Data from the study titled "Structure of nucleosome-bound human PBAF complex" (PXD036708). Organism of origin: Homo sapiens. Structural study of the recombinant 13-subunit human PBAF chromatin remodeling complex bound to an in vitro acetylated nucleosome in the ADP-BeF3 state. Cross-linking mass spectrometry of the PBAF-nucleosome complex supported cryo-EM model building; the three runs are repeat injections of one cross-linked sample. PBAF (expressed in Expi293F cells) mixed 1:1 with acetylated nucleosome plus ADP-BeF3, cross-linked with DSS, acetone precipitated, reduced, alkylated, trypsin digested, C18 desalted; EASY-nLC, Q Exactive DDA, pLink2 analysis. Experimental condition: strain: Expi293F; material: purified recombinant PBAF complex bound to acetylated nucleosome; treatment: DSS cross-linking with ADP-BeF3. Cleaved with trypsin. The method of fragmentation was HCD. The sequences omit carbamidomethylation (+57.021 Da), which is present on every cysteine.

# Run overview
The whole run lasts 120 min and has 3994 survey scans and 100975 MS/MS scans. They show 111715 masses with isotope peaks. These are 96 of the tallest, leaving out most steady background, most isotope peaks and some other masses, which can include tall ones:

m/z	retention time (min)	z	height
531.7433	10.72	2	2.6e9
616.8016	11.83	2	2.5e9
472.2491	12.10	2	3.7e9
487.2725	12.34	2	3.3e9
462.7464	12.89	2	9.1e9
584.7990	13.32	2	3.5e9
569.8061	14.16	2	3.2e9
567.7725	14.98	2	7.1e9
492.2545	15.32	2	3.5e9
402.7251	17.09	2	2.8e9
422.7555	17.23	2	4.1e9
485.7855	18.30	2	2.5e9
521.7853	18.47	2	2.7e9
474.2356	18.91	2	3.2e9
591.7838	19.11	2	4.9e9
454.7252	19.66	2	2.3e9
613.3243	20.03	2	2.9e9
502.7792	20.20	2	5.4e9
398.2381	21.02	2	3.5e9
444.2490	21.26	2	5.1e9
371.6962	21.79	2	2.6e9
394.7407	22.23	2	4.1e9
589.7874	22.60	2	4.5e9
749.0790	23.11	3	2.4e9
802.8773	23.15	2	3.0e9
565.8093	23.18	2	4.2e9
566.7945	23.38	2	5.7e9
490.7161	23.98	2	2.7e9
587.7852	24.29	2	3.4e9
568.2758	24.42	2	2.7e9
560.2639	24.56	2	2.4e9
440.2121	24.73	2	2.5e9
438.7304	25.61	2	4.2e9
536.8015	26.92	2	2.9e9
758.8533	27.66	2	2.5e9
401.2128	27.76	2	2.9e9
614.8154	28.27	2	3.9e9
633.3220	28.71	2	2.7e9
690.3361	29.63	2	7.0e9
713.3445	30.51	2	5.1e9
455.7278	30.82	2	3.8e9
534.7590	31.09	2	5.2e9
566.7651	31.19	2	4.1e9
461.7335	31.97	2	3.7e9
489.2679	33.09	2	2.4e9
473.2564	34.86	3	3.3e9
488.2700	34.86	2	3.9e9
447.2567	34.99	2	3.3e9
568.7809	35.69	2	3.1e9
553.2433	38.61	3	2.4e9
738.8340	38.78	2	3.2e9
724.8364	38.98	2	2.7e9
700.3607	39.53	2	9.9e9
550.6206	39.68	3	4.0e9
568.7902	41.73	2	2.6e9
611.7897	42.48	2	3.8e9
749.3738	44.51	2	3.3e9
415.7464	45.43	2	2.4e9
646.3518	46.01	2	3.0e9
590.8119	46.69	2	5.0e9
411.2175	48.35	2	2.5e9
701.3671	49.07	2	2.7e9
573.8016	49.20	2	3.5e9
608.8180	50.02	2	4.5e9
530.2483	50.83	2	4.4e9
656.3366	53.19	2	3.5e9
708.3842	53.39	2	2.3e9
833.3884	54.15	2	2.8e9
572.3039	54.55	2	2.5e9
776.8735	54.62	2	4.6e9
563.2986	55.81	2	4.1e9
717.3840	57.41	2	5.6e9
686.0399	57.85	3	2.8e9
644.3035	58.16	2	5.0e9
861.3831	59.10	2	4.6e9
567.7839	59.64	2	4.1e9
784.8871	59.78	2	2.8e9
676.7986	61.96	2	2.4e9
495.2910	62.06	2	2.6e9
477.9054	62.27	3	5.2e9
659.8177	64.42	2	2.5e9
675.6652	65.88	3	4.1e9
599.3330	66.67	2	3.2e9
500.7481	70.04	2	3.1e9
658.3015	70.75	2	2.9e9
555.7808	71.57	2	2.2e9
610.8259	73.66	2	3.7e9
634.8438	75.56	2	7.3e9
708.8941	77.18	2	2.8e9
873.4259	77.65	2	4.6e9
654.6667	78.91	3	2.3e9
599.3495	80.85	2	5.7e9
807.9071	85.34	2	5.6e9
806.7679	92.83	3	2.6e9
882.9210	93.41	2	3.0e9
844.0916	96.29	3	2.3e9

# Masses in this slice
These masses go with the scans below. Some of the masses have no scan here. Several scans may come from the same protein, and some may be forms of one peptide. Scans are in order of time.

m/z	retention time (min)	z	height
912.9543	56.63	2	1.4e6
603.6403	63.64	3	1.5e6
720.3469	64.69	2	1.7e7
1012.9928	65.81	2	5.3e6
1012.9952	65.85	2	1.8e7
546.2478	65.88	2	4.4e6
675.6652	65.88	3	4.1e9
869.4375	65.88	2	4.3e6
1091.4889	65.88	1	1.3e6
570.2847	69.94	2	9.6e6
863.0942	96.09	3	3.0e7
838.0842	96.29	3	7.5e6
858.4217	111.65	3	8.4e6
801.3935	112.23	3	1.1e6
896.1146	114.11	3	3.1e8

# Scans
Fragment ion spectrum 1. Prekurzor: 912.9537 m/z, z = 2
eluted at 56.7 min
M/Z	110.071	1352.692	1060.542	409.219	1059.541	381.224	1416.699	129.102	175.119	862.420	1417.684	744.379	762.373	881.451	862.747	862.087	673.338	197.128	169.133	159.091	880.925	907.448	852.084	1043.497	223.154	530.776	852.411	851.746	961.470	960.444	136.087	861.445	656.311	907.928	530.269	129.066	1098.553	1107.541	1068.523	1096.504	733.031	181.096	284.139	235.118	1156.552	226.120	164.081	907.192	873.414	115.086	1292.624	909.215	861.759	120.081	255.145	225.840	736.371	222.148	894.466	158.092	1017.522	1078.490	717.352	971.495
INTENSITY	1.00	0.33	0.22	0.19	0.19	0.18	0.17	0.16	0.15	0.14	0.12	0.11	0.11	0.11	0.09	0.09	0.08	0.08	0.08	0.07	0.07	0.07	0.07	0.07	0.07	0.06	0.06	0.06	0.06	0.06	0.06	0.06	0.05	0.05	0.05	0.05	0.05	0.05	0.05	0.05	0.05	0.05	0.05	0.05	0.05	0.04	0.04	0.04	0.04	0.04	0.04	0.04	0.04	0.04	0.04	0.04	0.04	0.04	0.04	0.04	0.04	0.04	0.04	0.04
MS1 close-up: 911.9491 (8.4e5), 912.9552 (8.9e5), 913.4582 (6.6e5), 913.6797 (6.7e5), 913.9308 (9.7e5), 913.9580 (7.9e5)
Matched peaks: y(1) (175.119), y(5) (673.338), y(6) (744.379), y(7) (873.414), y(8) (960.444), y(12) (1416.699), b(4) (409.219), y(1)-NH3 (158.092), y(5)-NH3 (656.311), y(12)-CH4SO (1352.692), b(13)-H2O (1417.684), a(4) (381.224), H immonium (110.071), W immonium (159.091)
Top hit: ASLHPVLM(ox)SEAPWNTR [85%]
Protein: Actin-like protein 6A (ACTL6A, O96019)

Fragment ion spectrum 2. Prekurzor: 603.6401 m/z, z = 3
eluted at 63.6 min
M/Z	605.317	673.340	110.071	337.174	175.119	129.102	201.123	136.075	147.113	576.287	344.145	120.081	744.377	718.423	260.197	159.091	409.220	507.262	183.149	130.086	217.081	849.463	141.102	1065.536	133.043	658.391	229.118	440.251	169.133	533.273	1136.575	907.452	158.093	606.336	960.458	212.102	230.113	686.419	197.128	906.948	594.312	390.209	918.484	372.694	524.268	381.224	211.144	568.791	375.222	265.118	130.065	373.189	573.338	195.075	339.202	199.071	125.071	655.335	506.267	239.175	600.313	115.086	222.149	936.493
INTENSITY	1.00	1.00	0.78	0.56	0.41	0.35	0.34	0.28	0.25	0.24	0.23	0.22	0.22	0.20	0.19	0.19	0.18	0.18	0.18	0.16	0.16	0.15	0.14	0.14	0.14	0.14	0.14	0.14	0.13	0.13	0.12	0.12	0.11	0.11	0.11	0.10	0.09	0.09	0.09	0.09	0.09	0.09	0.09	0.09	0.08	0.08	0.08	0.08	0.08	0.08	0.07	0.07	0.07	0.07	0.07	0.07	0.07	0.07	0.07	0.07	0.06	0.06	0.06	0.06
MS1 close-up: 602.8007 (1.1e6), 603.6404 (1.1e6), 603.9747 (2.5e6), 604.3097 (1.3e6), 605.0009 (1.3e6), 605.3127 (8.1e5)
Compared with scan 1, this peptide measures about 15.99 Da lighter. The peaks in common include that scan's b(4), y(1), y(5), y(6) and y(8).
Matched peaks: y(1) (175.119), y(3) (390.209), y(4) (576.287), y(5) (673.340), y(5)++ (337.174), y(6) (744.377), y(6)++ (372.694), y(8) (960.458), b(4) (409.220), b(5) (506.267), b(7) (718.423), b(8) (849.463), b(9) (936.493), b(10) (1065.536), b(10)++ (533.273), b(11) (1136.575), b(11)++ (568.791), y(1)-NH3 (158.093), y(5)-H2O (655.335), b(9)-H2O (918.484), b(10)-H2O++ (524.268), a(4) (381.224), internal PV-CO (169.133), internal PV (197.128), internal SE-H2O (199.071), internal SL (201.123), internal SE (217.081), H immonium (110.071), W immonium (159.091)
Top hit: ASLHPVLMSEAPWNTR [99%]
Protein: Actin-like protein 6A (ACTL6A, O96019)

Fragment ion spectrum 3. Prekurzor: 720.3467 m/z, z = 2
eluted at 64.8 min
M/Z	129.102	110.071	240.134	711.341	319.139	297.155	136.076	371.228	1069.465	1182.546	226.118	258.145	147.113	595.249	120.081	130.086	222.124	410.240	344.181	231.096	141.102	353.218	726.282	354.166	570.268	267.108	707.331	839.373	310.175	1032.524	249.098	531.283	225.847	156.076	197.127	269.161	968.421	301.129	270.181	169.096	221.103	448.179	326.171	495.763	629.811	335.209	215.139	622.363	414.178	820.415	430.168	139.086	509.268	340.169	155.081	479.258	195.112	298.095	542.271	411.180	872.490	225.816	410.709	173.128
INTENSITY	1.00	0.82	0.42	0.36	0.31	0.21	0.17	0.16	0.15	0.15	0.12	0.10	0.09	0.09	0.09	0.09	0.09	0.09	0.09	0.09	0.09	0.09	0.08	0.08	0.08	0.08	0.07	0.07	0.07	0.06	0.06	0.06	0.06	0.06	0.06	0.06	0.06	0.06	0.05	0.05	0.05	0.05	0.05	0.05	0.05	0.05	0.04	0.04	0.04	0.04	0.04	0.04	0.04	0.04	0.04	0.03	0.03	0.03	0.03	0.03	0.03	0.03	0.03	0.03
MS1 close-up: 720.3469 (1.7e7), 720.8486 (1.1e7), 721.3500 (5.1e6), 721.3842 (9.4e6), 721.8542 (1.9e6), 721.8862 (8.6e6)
Matched peaks: y(2) (319.139), y(3) (448.179), y(4) (595.249), y(6) (839.373), y(7) (968.421), y(8) (1069.465), y(9) (1182.546), b(2) (258.145), b(3) (371.228), b(10)++ (629.811), y(2)-H2O (301.129), y(3)-H2O (430.168), b(2)-H2O (240.134), b(3)-H2O (353.218), parent-H2O++ (711.341), internal LT-H2O (197.127), internal LT (215.139), internal TE (231.096), internal EH-H2O (249.098), internal EH (267.108), internal LTE-H2O (326.171), internal LTE (344.181), internal FEH (414.178), H immonium (110.071), F immonium (120.081), Y immonium (136.076)
Top hit: EKLTELMFEHY [99%]
Protein: Actin-like protein 6A (ACTL6A, O96019)

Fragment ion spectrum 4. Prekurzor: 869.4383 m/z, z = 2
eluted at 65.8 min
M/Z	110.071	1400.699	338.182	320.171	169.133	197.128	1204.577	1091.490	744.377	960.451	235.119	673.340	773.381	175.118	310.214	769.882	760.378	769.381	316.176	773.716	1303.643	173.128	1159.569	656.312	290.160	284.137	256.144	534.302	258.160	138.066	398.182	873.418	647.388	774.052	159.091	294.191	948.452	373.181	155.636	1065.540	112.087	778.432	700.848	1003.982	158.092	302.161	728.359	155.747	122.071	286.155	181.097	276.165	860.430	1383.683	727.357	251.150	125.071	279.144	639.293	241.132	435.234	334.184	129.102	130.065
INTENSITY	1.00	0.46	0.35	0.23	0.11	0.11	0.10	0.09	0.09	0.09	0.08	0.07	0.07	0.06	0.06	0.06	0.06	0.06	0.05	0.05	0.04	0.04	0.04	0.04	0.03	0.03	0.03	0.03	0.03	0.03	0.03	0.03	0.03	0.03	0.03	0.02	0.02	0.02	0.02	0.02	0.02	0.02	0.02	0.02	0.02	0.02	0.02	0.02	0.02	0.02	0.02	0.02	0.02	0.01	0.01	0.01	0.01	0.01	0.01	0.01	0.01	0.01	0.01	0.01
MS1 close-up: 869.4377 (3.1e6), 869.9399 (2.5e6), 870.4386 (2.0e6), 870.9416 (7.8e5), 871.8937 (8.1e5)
Relative to scan 2, this peptide measures about 71.04 Da lighter. Shared peaks include that scan's y(1), y(5), y(6) and y(8). Shifted by that mass: scan 2's b(4) to 338.182 (b(3) here), b(5) to 435.234 (b(4) here), b(7) to 647.388 (b(6) here), b(8) to 778.432 (b(7) here), b(11) to 1065.540 (b(10) here).
Matched peaks: y(1) (175.118), y(2) (276.165), y(5) (673.340), y(6) (744.377), y(7) (873.418), y(8) (960.451), y(9) (1091.490), y(10) (1204.577), y(11) (1303.643), y(12) (1400.699), y(12)++ (700.848), y(13)++ (769.381), b(3) (338.182), b(4) (435.234), b(5) (534.302), b(6) (647.388), b(7) (778.432), b(10) (1065.540), y(1)-NH3 (158.092), y(3)-NH3 (373.181), y(5)-NH3 (656.312), y(6)-NH3 (727.357), y(13)-H2O++ (760.378), b(3)-H2O (320.171), b(14)-H2O++ (773.381), a(2) (173.128), parent-H2O++ (860.430), internal PV-CO (169.133), internal PV (197.128), internal HP (235.119), internal LH (251.150), internal PW-CO (256.144), internal PW (284.137), internal PVL (310.214), internal HPV (334.184), internal PWN (398.182), H immonium (110.071), R-NH3 immonium (112.087), W immonium (159.091), y(13)++ isotope (769.882)
Top hit: SLHPVLMSEAPWNTR [99%]
Protein: Actin-like protein 6A (ACTL6A, O96019)

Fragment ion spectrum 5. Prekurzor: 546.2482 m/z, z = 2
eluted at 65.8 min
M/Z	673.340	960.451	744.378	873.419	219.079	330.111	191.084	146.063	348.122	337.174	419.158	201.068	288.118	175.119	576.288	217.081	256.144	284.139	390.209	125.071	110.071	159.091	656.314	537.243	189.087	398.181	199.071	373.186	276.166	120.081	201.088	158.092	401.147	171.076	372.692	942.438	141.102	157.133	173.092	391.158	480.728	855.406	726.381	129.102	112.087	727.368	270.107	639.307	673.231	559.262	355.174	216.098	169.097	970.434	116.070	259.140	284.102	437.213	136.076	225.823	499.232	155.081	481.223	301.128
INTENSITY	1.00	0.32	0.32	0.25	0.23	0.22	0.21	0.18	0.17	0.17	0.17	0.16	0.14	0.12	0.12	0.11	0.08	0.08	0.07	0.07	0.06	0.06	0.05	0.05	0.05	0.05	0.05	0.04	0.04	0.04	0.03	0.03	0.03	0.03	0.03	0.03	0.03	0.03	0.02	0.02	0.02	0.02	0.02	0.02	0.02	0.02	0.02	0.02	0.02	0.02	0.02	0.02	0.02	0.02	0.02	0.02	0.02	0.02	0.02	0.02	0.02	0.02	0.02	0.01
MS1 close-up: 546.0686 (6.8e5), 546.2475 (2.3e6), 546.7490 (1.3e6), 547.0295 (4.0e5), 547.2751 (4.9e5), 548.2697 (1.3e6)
Relative to scan 4, this peptide measures about 646.38 Da lighter. The two peak together, so the shorter may have broken off the longer in the ion source. Recurring here: scan 4's y(1), y(2), y(5), y(6), y(7) and y(8). Shifted by that mass: scan 4's b(10) to 419.158 (b(4) here).
Matched peaks: y(1) (175.119), y(2) (276.166), y(3) (390.209), y(4) (576.288), y(5) (673.340), y(5)++ (337.174), y(6) (744.378), y(6)++ (372.692), y(7) (873.419), y(7)++ (437.213), y(8) (960.451), y(8)++ (480.728), b(2) (219.079), b(3) (348.122), b(4) (419.158), y(1)-NH3 (158.092), y(2)-NH3 (259.140), y(3)-NH3 (373.186), y(4)-NH3 (559.262), y(5)-NH3 (656.314), y(7)-H2O (855.406), y(8)-H2O (942.438), b(2)-H2O (201.068), b(3)-H2O (330.111), b(4)-H2O (401.147), a(2) (191.084), parent-H2O++ (537.243), internal AP-CO (141.102), internal AP (169.097), internal EA-CO (173.092), internal SE-CO (189.087), internal SE-H2O (199.071), internal EA (201.088), internal NT (216.098), internal SE (217.081), internal PW-CO (256.144), internal SEA-H2O (270.107), internal PW (284.139), internal SEA (288.118), internal WN (301.128), internal APW (355.174), internal PWN (398.181), internal PWNT (499.232), R-NH3 immonium (112.087), W immonium (159.091)
Top hit: MSEAPWNTR [99%]
Protein: Actin-like protein 6A (ACTL6A, O96019) (or a close relative)

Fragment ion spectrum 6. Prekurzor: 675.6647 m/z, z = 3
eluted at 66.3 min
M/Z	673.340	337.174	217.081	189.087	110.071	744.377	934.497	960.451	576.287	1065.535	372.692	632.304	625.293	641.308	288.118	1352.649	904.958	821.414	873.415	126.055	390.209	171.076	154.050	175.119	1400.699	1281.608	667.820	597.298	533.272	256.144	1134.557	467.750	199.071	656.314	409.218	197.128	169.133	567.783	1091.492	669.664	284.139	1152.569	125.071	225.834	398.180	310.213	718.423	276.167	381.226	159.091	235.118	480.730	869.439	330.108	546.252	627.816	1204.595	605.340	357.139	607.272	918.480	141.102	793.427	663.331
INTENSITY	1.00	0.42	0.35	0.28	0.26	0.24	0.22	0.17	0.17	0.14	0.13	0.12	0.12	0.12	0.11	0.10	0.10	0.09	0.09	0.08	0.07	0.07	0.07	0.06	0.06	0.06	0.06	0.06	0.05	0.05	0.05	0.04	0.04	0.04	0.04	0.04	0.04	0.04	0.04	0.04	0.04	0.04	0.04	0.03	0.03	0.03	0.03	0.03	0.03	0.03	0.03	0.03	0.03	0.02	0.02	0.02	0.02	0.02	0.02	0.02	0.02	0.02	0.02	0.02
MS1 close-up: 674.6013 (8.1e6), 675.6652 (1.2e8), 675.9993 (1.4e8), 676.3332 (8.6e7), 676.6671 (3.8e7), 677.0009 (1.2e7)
Relative to scan 2, the neutral mass is about 216.07 Da heavier. Recurring here: scan 2's y(1), y(3), y(4), y(5), y(5)++, y(6), y(6)++ and y(8). Shifted by that mass: scan 2's b(4) to 625.293 (b(6) here), b(7) to 934.497 (b(9) here), b(8) to 1065.535 (b(10) here), b(9) to 1152.569 (b(11) here), b(10) to 1281.608 (b(12) here).
Matched peaks: y(1) (175.119), y(2) (276.167), y(3) (390.209), y(4) (576.287), y(5) (673.340), y(5)++ (337.174), y(6) (744.377), y(6)++ (372.692), y(7) (873.415), y(8) (960.451), y(8)++ (480.730), y(9) (1091.492), y(9)++ (546.252), y(12) (1400.699), y(15)++ (869.439), y(16)++ (904.958), b(2) (217.081), b(3) (288.118), b(6) (625.293), b(8) (821.414), b(9) (934.497), b(9)++ (467.750), b(10) (1065.535), b(10)++ (533.272), b(11) (1152.569), b(12) (1281.608), b(12)++ (641.308), b(13) (1352.649), y(5)-NH3 (656.314), b(2)-H2O (199.071), b(4)-H2O (357.139), b(11)-H2O (1134.557), b(11)-H2O++ (567.783), b(12)-H2O++ (632.304), b(13)-H2O++ (667.820), a(2) (189.087), a(6) (597.298), parent-H2O+++ (669.664), internal PV-CO (169.133), internal PV (197.128), internal HP (235.118), internal PW-CO (256.144), internal PW (284.139), internal PVL (310.213), internal PWN (398.180), internal ASLH (409.218), H immonium (110.071), W immonium (159.091)
Top hit: SEASLHPVLMSEAPWNTR [99%]
Protein: Actin-like protein 6A (ACTL6A, O96019)

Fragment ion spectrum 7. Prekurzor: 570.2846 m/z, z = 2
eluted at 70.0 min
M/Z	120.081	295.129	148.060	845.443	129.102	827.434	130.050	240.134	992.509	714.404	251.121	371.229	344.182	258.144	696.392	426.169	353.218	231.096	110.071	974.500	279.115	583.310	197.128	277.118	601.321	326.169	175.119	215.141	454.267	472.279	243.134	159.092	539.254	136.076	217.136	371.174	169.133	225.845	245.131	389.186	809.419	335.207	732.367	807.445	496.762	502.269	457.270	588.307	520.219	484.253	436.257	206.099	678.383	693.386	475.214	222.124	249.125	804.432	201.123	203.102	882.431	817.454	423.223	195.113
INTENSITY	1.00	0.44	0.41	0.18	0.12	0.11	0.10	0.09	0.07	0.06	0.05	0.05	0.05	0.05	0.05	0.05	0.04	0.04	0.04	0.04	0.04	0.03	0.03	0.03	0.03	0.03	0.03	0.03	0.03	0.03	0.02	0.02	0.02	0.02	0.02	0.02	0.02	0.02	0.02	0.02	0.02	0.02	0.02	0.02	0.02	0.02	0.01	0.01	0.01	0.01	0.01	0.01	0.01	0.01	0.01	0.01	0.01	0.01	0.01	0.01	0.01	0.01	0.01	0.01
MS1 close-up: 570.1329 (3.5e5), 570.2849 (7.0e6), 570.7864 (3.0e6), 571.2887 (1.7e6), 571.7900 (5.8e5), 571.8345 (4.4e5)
Compared with scan 3, this peptide measures about 300.12 Da lighter. Recurring here: scan 3's b(2) and b(3). Moved by the same mass: that scan's y(3) to 148.060 (y(1) here), y(4) to 295.129 (y(2) here), y(6) to 539.254 (y(4) here), y(9) to 882.431 (y(7) here).
Matched peaks: y(1) (148.060), y(2) (295.129), y(3) (426.169), y(4) (539.254), y(7) (882.431), b(2) (258.144), b(3) (371.229), b(4) (472.279), b(5) (601.321), b(6) (714.404), b(7) (845.443), b(7)++ (423.223), b(8) (992.509), b(8)++ (496.762), y(1)-H2O (130.050), y(2)-H2O (277.118), b(2)-H2O (240.134), b(3)-H2O (353.218), b(4)-H2O (454.267), b(5)-H2O (583.310), b(6)-H2O (696.392), b(7)-H2O (827.434), b(8)-H2O (974.500), a(7) (817.454), internal LT-H2O (197.128), internal TE-CO (203.102), internal LT (215.141), internal LM-CO (217.136), internal TE (231.096), internal EL (243.134), internal LM (245.131), internal MF-CO (251.121), internal MF (279.115), internal LTE-H2O (326.169), internal LTE (344.182), F immonium (120.081)
Top hit: EKLTELMFE [99%]
Protein: Actin-like protein 6A (ACTL6A, O96019) (or a close relative)

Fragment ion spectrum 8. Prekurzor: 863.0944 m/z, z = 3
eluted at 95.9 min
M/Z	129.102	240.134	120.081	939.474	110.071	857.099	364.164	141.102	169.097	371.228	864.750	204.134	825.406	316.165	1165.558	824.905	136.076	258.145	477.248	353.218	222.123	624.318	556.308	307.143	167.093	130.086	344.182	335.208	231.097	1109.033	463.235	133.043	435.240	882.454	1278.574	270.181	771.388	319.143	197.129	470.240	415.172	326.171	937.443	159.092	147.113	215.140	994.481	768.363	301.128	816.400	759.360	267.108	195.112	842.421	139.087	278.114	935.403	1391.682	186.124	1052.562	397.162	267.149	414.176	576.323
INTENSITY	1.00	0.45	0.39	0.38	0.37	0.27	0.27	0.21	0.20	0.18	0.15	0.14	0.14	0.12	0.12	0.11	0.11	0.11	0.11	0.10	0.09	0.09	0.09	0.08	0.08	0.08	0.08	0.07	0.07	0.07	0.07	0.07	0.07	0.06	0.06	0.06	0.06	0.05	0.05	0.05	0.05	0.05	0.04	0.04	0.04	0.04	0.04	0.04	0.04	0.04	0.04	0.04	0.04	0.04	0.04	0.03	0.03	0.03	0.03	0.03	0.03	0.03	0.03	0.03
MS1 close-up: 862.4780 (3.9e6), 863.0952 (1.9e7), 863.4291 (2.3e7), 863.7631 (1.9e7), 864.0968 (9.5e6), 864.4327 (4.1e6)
Matched peaks: none made
Top hit: unassigned

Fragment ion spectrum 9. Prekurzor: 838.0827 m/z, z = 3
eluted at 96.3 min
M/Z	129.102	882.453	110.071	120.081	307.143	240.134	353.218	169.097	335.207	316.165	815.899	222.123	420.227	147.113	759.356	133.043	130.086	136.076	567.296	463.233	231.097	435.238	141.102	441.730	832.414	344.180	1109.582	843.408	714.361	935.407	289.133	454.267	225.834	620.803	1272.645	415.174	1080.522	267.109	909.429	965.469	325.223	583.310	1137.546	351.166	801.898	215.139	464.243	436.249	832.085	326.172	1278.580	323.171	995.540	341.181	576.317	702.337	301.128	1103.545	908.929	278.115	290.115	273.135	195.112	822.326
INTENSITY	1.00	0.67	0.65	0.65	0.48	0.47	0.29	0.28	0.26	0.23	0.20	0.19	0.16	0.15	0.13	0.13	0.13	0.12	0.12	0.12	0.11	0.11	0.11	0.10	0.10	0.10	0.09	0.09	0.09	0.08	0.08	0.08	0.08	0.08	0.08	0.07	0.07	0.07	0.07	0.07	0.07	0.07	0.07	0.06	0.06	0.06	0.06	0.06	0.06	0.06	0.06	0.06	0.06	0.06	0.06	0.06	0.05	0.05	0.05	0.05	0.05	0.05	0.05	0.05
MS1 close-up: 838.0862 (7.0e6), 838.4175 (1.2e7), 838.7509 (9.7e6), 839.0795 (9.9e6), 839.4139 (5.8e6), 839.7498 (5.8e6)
Matched peaks: y(1) (147.113), y(2) (307.143), y(3) (420.227), y(4) (567.296), y(5) (714.361), y(7) (882.453), y(7)++ (441.730), y(8) (995.540), y(9) (1109.582), y(10) (1272.645), y(13)++ (843.408), y(14)++ (908.929), y(15)++ (965.469), y(17)++ (1080.522), b(2) (240.134), b(3) (353.218), b(4) (454.267), b(5) (583.310), b(9) (1103.545), b(10)++ (620.803), b(11)++ (702.337), b(12)++ (759.356), b(13)++ (815.899), y(1)-H2O (129.102), y(1)-NH3 (130.086), y(2)-H2O (289.133), y(2)-NH3 (290.115), b(2)-H2O (222.123), b(3)-H2O (335.207), b(4)-H2O (436.249), a(3) (325.223), parent-H2O+++ (832.085), parent-NH3+++ (832.414), internal PA-CO (141.102), internal PA (169.097), internal LT (215.139), internal TE (231.097), internal EH (267.109), internal HY-CO (273.135), internal YN (278.115), internal HY (301.128), internal PAF (316.165), internal LTE-H2O (326.172), internal LTE (344.180), internal HYN (415.174), internal PAFF (463.233), internal PAFFL (576.317), H immonium (110.071), F immonium (120.081), C(cam) immonium (133.043), Y immonium (136.076), y(14)++ isotope (909.429)
Top hit: (pyro)-EKLTELMFEHYNIPAFFLCK [70%]
Protein: Actin-like protein 6A (ACTL6A, O96019), if the peptide is right

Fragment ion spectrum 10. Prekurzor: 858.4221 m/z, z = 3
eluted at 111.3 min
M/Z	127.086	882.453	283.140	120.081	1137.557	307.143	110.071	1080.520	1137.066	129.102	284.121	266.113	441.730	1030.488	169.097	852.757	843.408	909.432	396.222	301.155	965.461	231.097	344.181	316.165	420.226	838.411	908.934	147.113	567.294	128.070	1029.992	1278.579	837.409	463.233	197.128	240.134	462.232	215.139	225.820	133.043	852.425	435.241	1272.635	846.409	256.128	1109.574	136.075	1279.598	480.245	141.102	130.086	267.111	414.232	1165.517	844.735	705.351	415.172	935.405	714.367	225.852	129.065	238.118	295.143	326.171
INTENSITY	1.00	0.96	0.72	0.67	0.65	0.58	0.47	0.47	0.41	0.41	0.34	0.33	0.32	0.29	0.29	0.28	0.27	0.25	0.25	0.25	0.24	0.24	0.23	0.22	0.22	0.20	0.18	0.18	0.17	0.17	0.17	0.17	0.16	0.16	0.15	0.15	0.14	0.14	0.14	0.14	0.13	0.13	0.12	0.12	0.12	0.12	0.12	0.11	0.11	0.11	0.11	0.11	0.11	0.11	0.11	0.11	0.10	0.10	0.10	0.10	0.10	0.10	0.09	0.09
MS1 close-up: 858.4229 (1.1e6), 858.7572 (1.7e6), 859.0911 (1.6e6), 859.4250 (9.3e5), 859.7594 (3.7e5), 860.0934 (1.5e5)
Matched peaks: y(1) (147.113), y(2) (307.143), y(3) (420.226), y(4) (567.294), y(5) (714.367), y(7) (882.453), y(7)++ (441.730), y(9) (1109.574), y(10) (1272.635), y(11)++ (705.351), y(13)++ (843.408), y(14)++ (908.934), y(15)++ (965.461), y(16)++ (1029.992), y(17)++ (1080.520), y(18)++ (1137.066), b(2) (301.155), b(3) (414.232), b(13)++ (846.409), y(1)-H2O (129.102), y(1)-NH3 (130.086), b(2)-H2O (283.140), b(2)-NH3 (284.121), b(3)-H2O (396.222), b(13)-H2O++ (837.409), parent-H2O+++ (852.425), parent-NH3+++ (852.757), internal PA-CO (141.102), internal PA (169.097), internal LT-H2O (197.128), internal LT (215.139), internal TE (231.097), internal EH (267.111), internal FF (295.143), internal PAF (316.165), internal LTE-H2O (326.171), internal LTE (344.181), internal HYN (415.172), internal PAFF (463.233), H immonium (110.071), F immonium (120.081), C(cam) immonium (133.043), Y immonium (136.075), y(14)++ isotope (909.432), y(16)++ isotope (1030.488)
Top hit: EK(carb)LTELMFEHYNIPAFFLCK [70%]; else (carb)-EKLTELMFEHYNIPAFFLCK [15%]
The doubt is over which residue is modified.
Protein: Actin-like protein 6A (ACTL6A, O96019)

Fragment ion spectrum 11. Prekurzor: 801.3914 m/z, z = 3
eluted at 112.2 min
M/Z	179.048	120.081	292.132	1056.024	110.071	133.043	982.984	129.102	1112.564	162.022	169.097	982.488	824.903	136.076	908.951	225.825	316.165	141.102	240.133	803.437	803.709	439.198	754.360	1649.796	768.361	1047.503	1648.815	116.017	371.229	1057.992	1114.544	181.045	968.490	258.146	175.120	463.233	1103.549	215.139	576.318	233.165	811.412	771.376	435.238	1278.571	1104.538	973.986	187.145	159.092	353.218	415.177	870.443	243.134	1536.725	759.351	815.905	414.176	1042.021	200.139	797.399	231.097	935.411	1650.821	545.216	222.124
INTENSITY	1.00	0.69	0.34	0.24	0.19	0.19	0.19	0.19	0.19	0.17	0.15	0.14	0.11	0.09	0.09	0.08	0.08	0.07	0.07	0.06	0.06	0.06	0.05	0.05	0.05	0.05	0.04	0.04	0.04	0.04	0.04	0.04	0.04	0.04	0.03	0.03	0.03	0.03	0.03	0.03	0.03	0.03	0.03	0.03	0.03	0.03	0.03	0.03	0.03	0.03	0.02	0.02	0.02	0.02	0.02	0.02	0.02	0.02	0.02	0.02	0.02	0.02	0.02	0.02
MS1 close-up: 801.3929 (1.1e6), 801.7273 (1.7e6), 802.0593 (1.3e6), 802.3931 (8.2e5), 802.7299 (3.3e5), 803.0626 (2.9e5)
Matched peaks: y(1) (179.048), y(2) (292.132), y(3) (439.198), y(6) (754.360), b(2) (258.146), b(3) (371.229), b(12)++ (768.361), b(13) (1648.815), b(13)++ (824.903), b(15)++ (908.951), b(16)++ (982.488), b(17)++ (1056.024), b(18)++ (1112.564), b(2)-H2O (240.133), b(3)-H2O (353.218), b(9)-H2O (1103.549), b(9)-NH3 (1104.538), b(12)-H2O++ (759.351), b(13)-H2O++ (815.905), b(16)-NH3++ (973.986), b(17)-NH3++ (1047.503), internal PA-CO (141.102), internal PA (169.097), internal LT-CO (187.145), internal LT (215.139), internal TE (231.097), internal EL (243.134), internal PAF (316.165), internal FEH (414.176), internal PAFF (463.233), internal MFEH (545.216), internal PAFFL (576.318), H immonium (110.071), F immonium (120.081), C(cam) immonium (133.043), Y immonium (136.076), b(16)++ isotope (982.984)
Top hit: EKLTELMFEHYNIPAFFLC [90%]
Protein: Actin-like protein 6A (ACTL6A, O96019)

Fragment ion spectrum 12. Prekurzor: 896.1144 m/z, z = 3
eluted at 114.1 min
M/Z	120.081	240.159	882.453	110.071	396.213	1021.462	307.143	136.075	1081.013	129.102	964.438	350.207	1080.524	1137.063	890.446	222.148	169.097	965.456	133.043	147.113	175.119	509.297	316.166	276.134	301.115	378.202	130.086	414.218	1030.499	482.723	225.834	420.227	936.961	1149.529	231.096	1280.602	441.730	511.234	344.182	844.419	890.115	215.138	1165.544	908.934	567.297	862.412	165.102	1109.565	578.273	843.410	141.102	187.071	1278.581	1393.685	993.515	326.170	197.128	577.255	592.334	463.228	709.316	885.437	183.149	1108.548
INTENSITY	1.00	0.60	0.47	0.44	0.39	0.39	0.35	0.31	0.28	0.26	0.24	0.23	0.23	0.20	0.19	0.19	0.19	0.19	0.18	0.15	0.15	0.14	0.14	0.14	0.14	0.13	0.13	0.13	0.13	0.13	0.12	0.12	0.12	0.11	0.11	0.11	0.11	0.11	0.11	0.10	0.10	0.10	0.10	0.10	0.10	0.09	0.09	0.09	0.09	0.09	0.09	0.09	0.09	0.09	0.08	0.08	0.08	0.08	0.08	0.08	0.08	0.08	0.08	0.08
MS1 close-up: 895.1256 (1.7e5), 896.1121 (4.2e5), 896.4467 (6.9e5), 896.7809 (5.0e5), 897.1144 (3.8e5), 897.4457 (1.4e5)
Matched peaks: y(1) (147.113), y(2) (307.143), y(3) (420.227), y(4) (567.297), y(7) (882.453), y(7)++ (441.730), y(9) (1109.565), y(13)++ (843.410), y(14)++ (908.934), y(17)++ (1080.524), y(18)++ (1137.063), y(1)-H2O (129.102), y(1)-NH3 (130.086), parent-H2O+++ (890.115), parent-NH3+++ (890.446), internal PA-CO (141.102), internal PA (169.097), internal LT-H2O (197.128), internal LT (215.138), internal TE (231.096), internal PAF (316.166), internal LTE-H2O (326.170), internal LTE (344.182), H immonium (110.071), F immonium (120.081), C(cam) immonium (133.043), Y immonium (136.075)
Top hit: REKLTELMFEHYNIPAFFLCK [90%]
Protein: Actin-like protein 6A (ACTL6A, O96019)

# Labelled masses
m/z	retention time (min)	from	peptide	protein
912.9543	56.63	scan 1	ASLHPVLM(ox)SEAPWNTR	ACTL6A
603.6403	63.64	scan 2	ASLHPVLMSEAPWNTR	ACTL6A
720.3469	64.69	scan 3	EKLTELMFEHY	ACTL6A
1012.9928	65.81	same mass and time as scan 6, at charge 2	SEASLHPVLMSEAPWNTR	ACTL6A
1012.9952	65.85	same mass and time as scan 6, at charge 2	SEASLHPVLMSEAPWNTR	ACTL6A
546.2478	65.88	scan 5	MSEAPWNTR	ACTL6A (or a close relative)
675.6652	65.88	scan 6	SEASLHPVLMSEAPWNTR	ACTL6A
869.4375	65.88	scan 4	SLHPVLMSEAPWNTR	ACTL6A
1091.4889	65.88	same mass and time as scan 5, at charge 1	MSEAPWNTR	ACTL6A (or a close relative)
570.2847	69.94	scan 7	EKLTELMFE	ACTL6A (or a close relative)
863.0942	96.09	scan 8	not assigned	-
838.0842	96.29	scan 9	(pyro)-EKLTELMFEHYNIPAFFLCK (uncertain)	ACTL6A, if the peptide is right
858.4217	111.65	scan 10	EK(carb)LTELMFEHYNIPAFFLCK (site uncertain)	ACTL6A
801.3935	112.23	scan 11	EKLTELMFEHYNIPAFFLC	ACTL6A
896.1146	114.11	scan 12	REKLTELMFEHYNIPAFFLCK	ACTL6A

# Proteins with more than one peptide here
- Scans 1, 2, 3, 4, 5, 6, 7, 10, 11 and 12: 9 peptides of Actin-like protein 6A (ACTL6A, O96019). These scans cover residues 113-130 and 133-153 of its 429 residues. 2 of the peptides could also come from a close relative. Scan 9 may belong here too.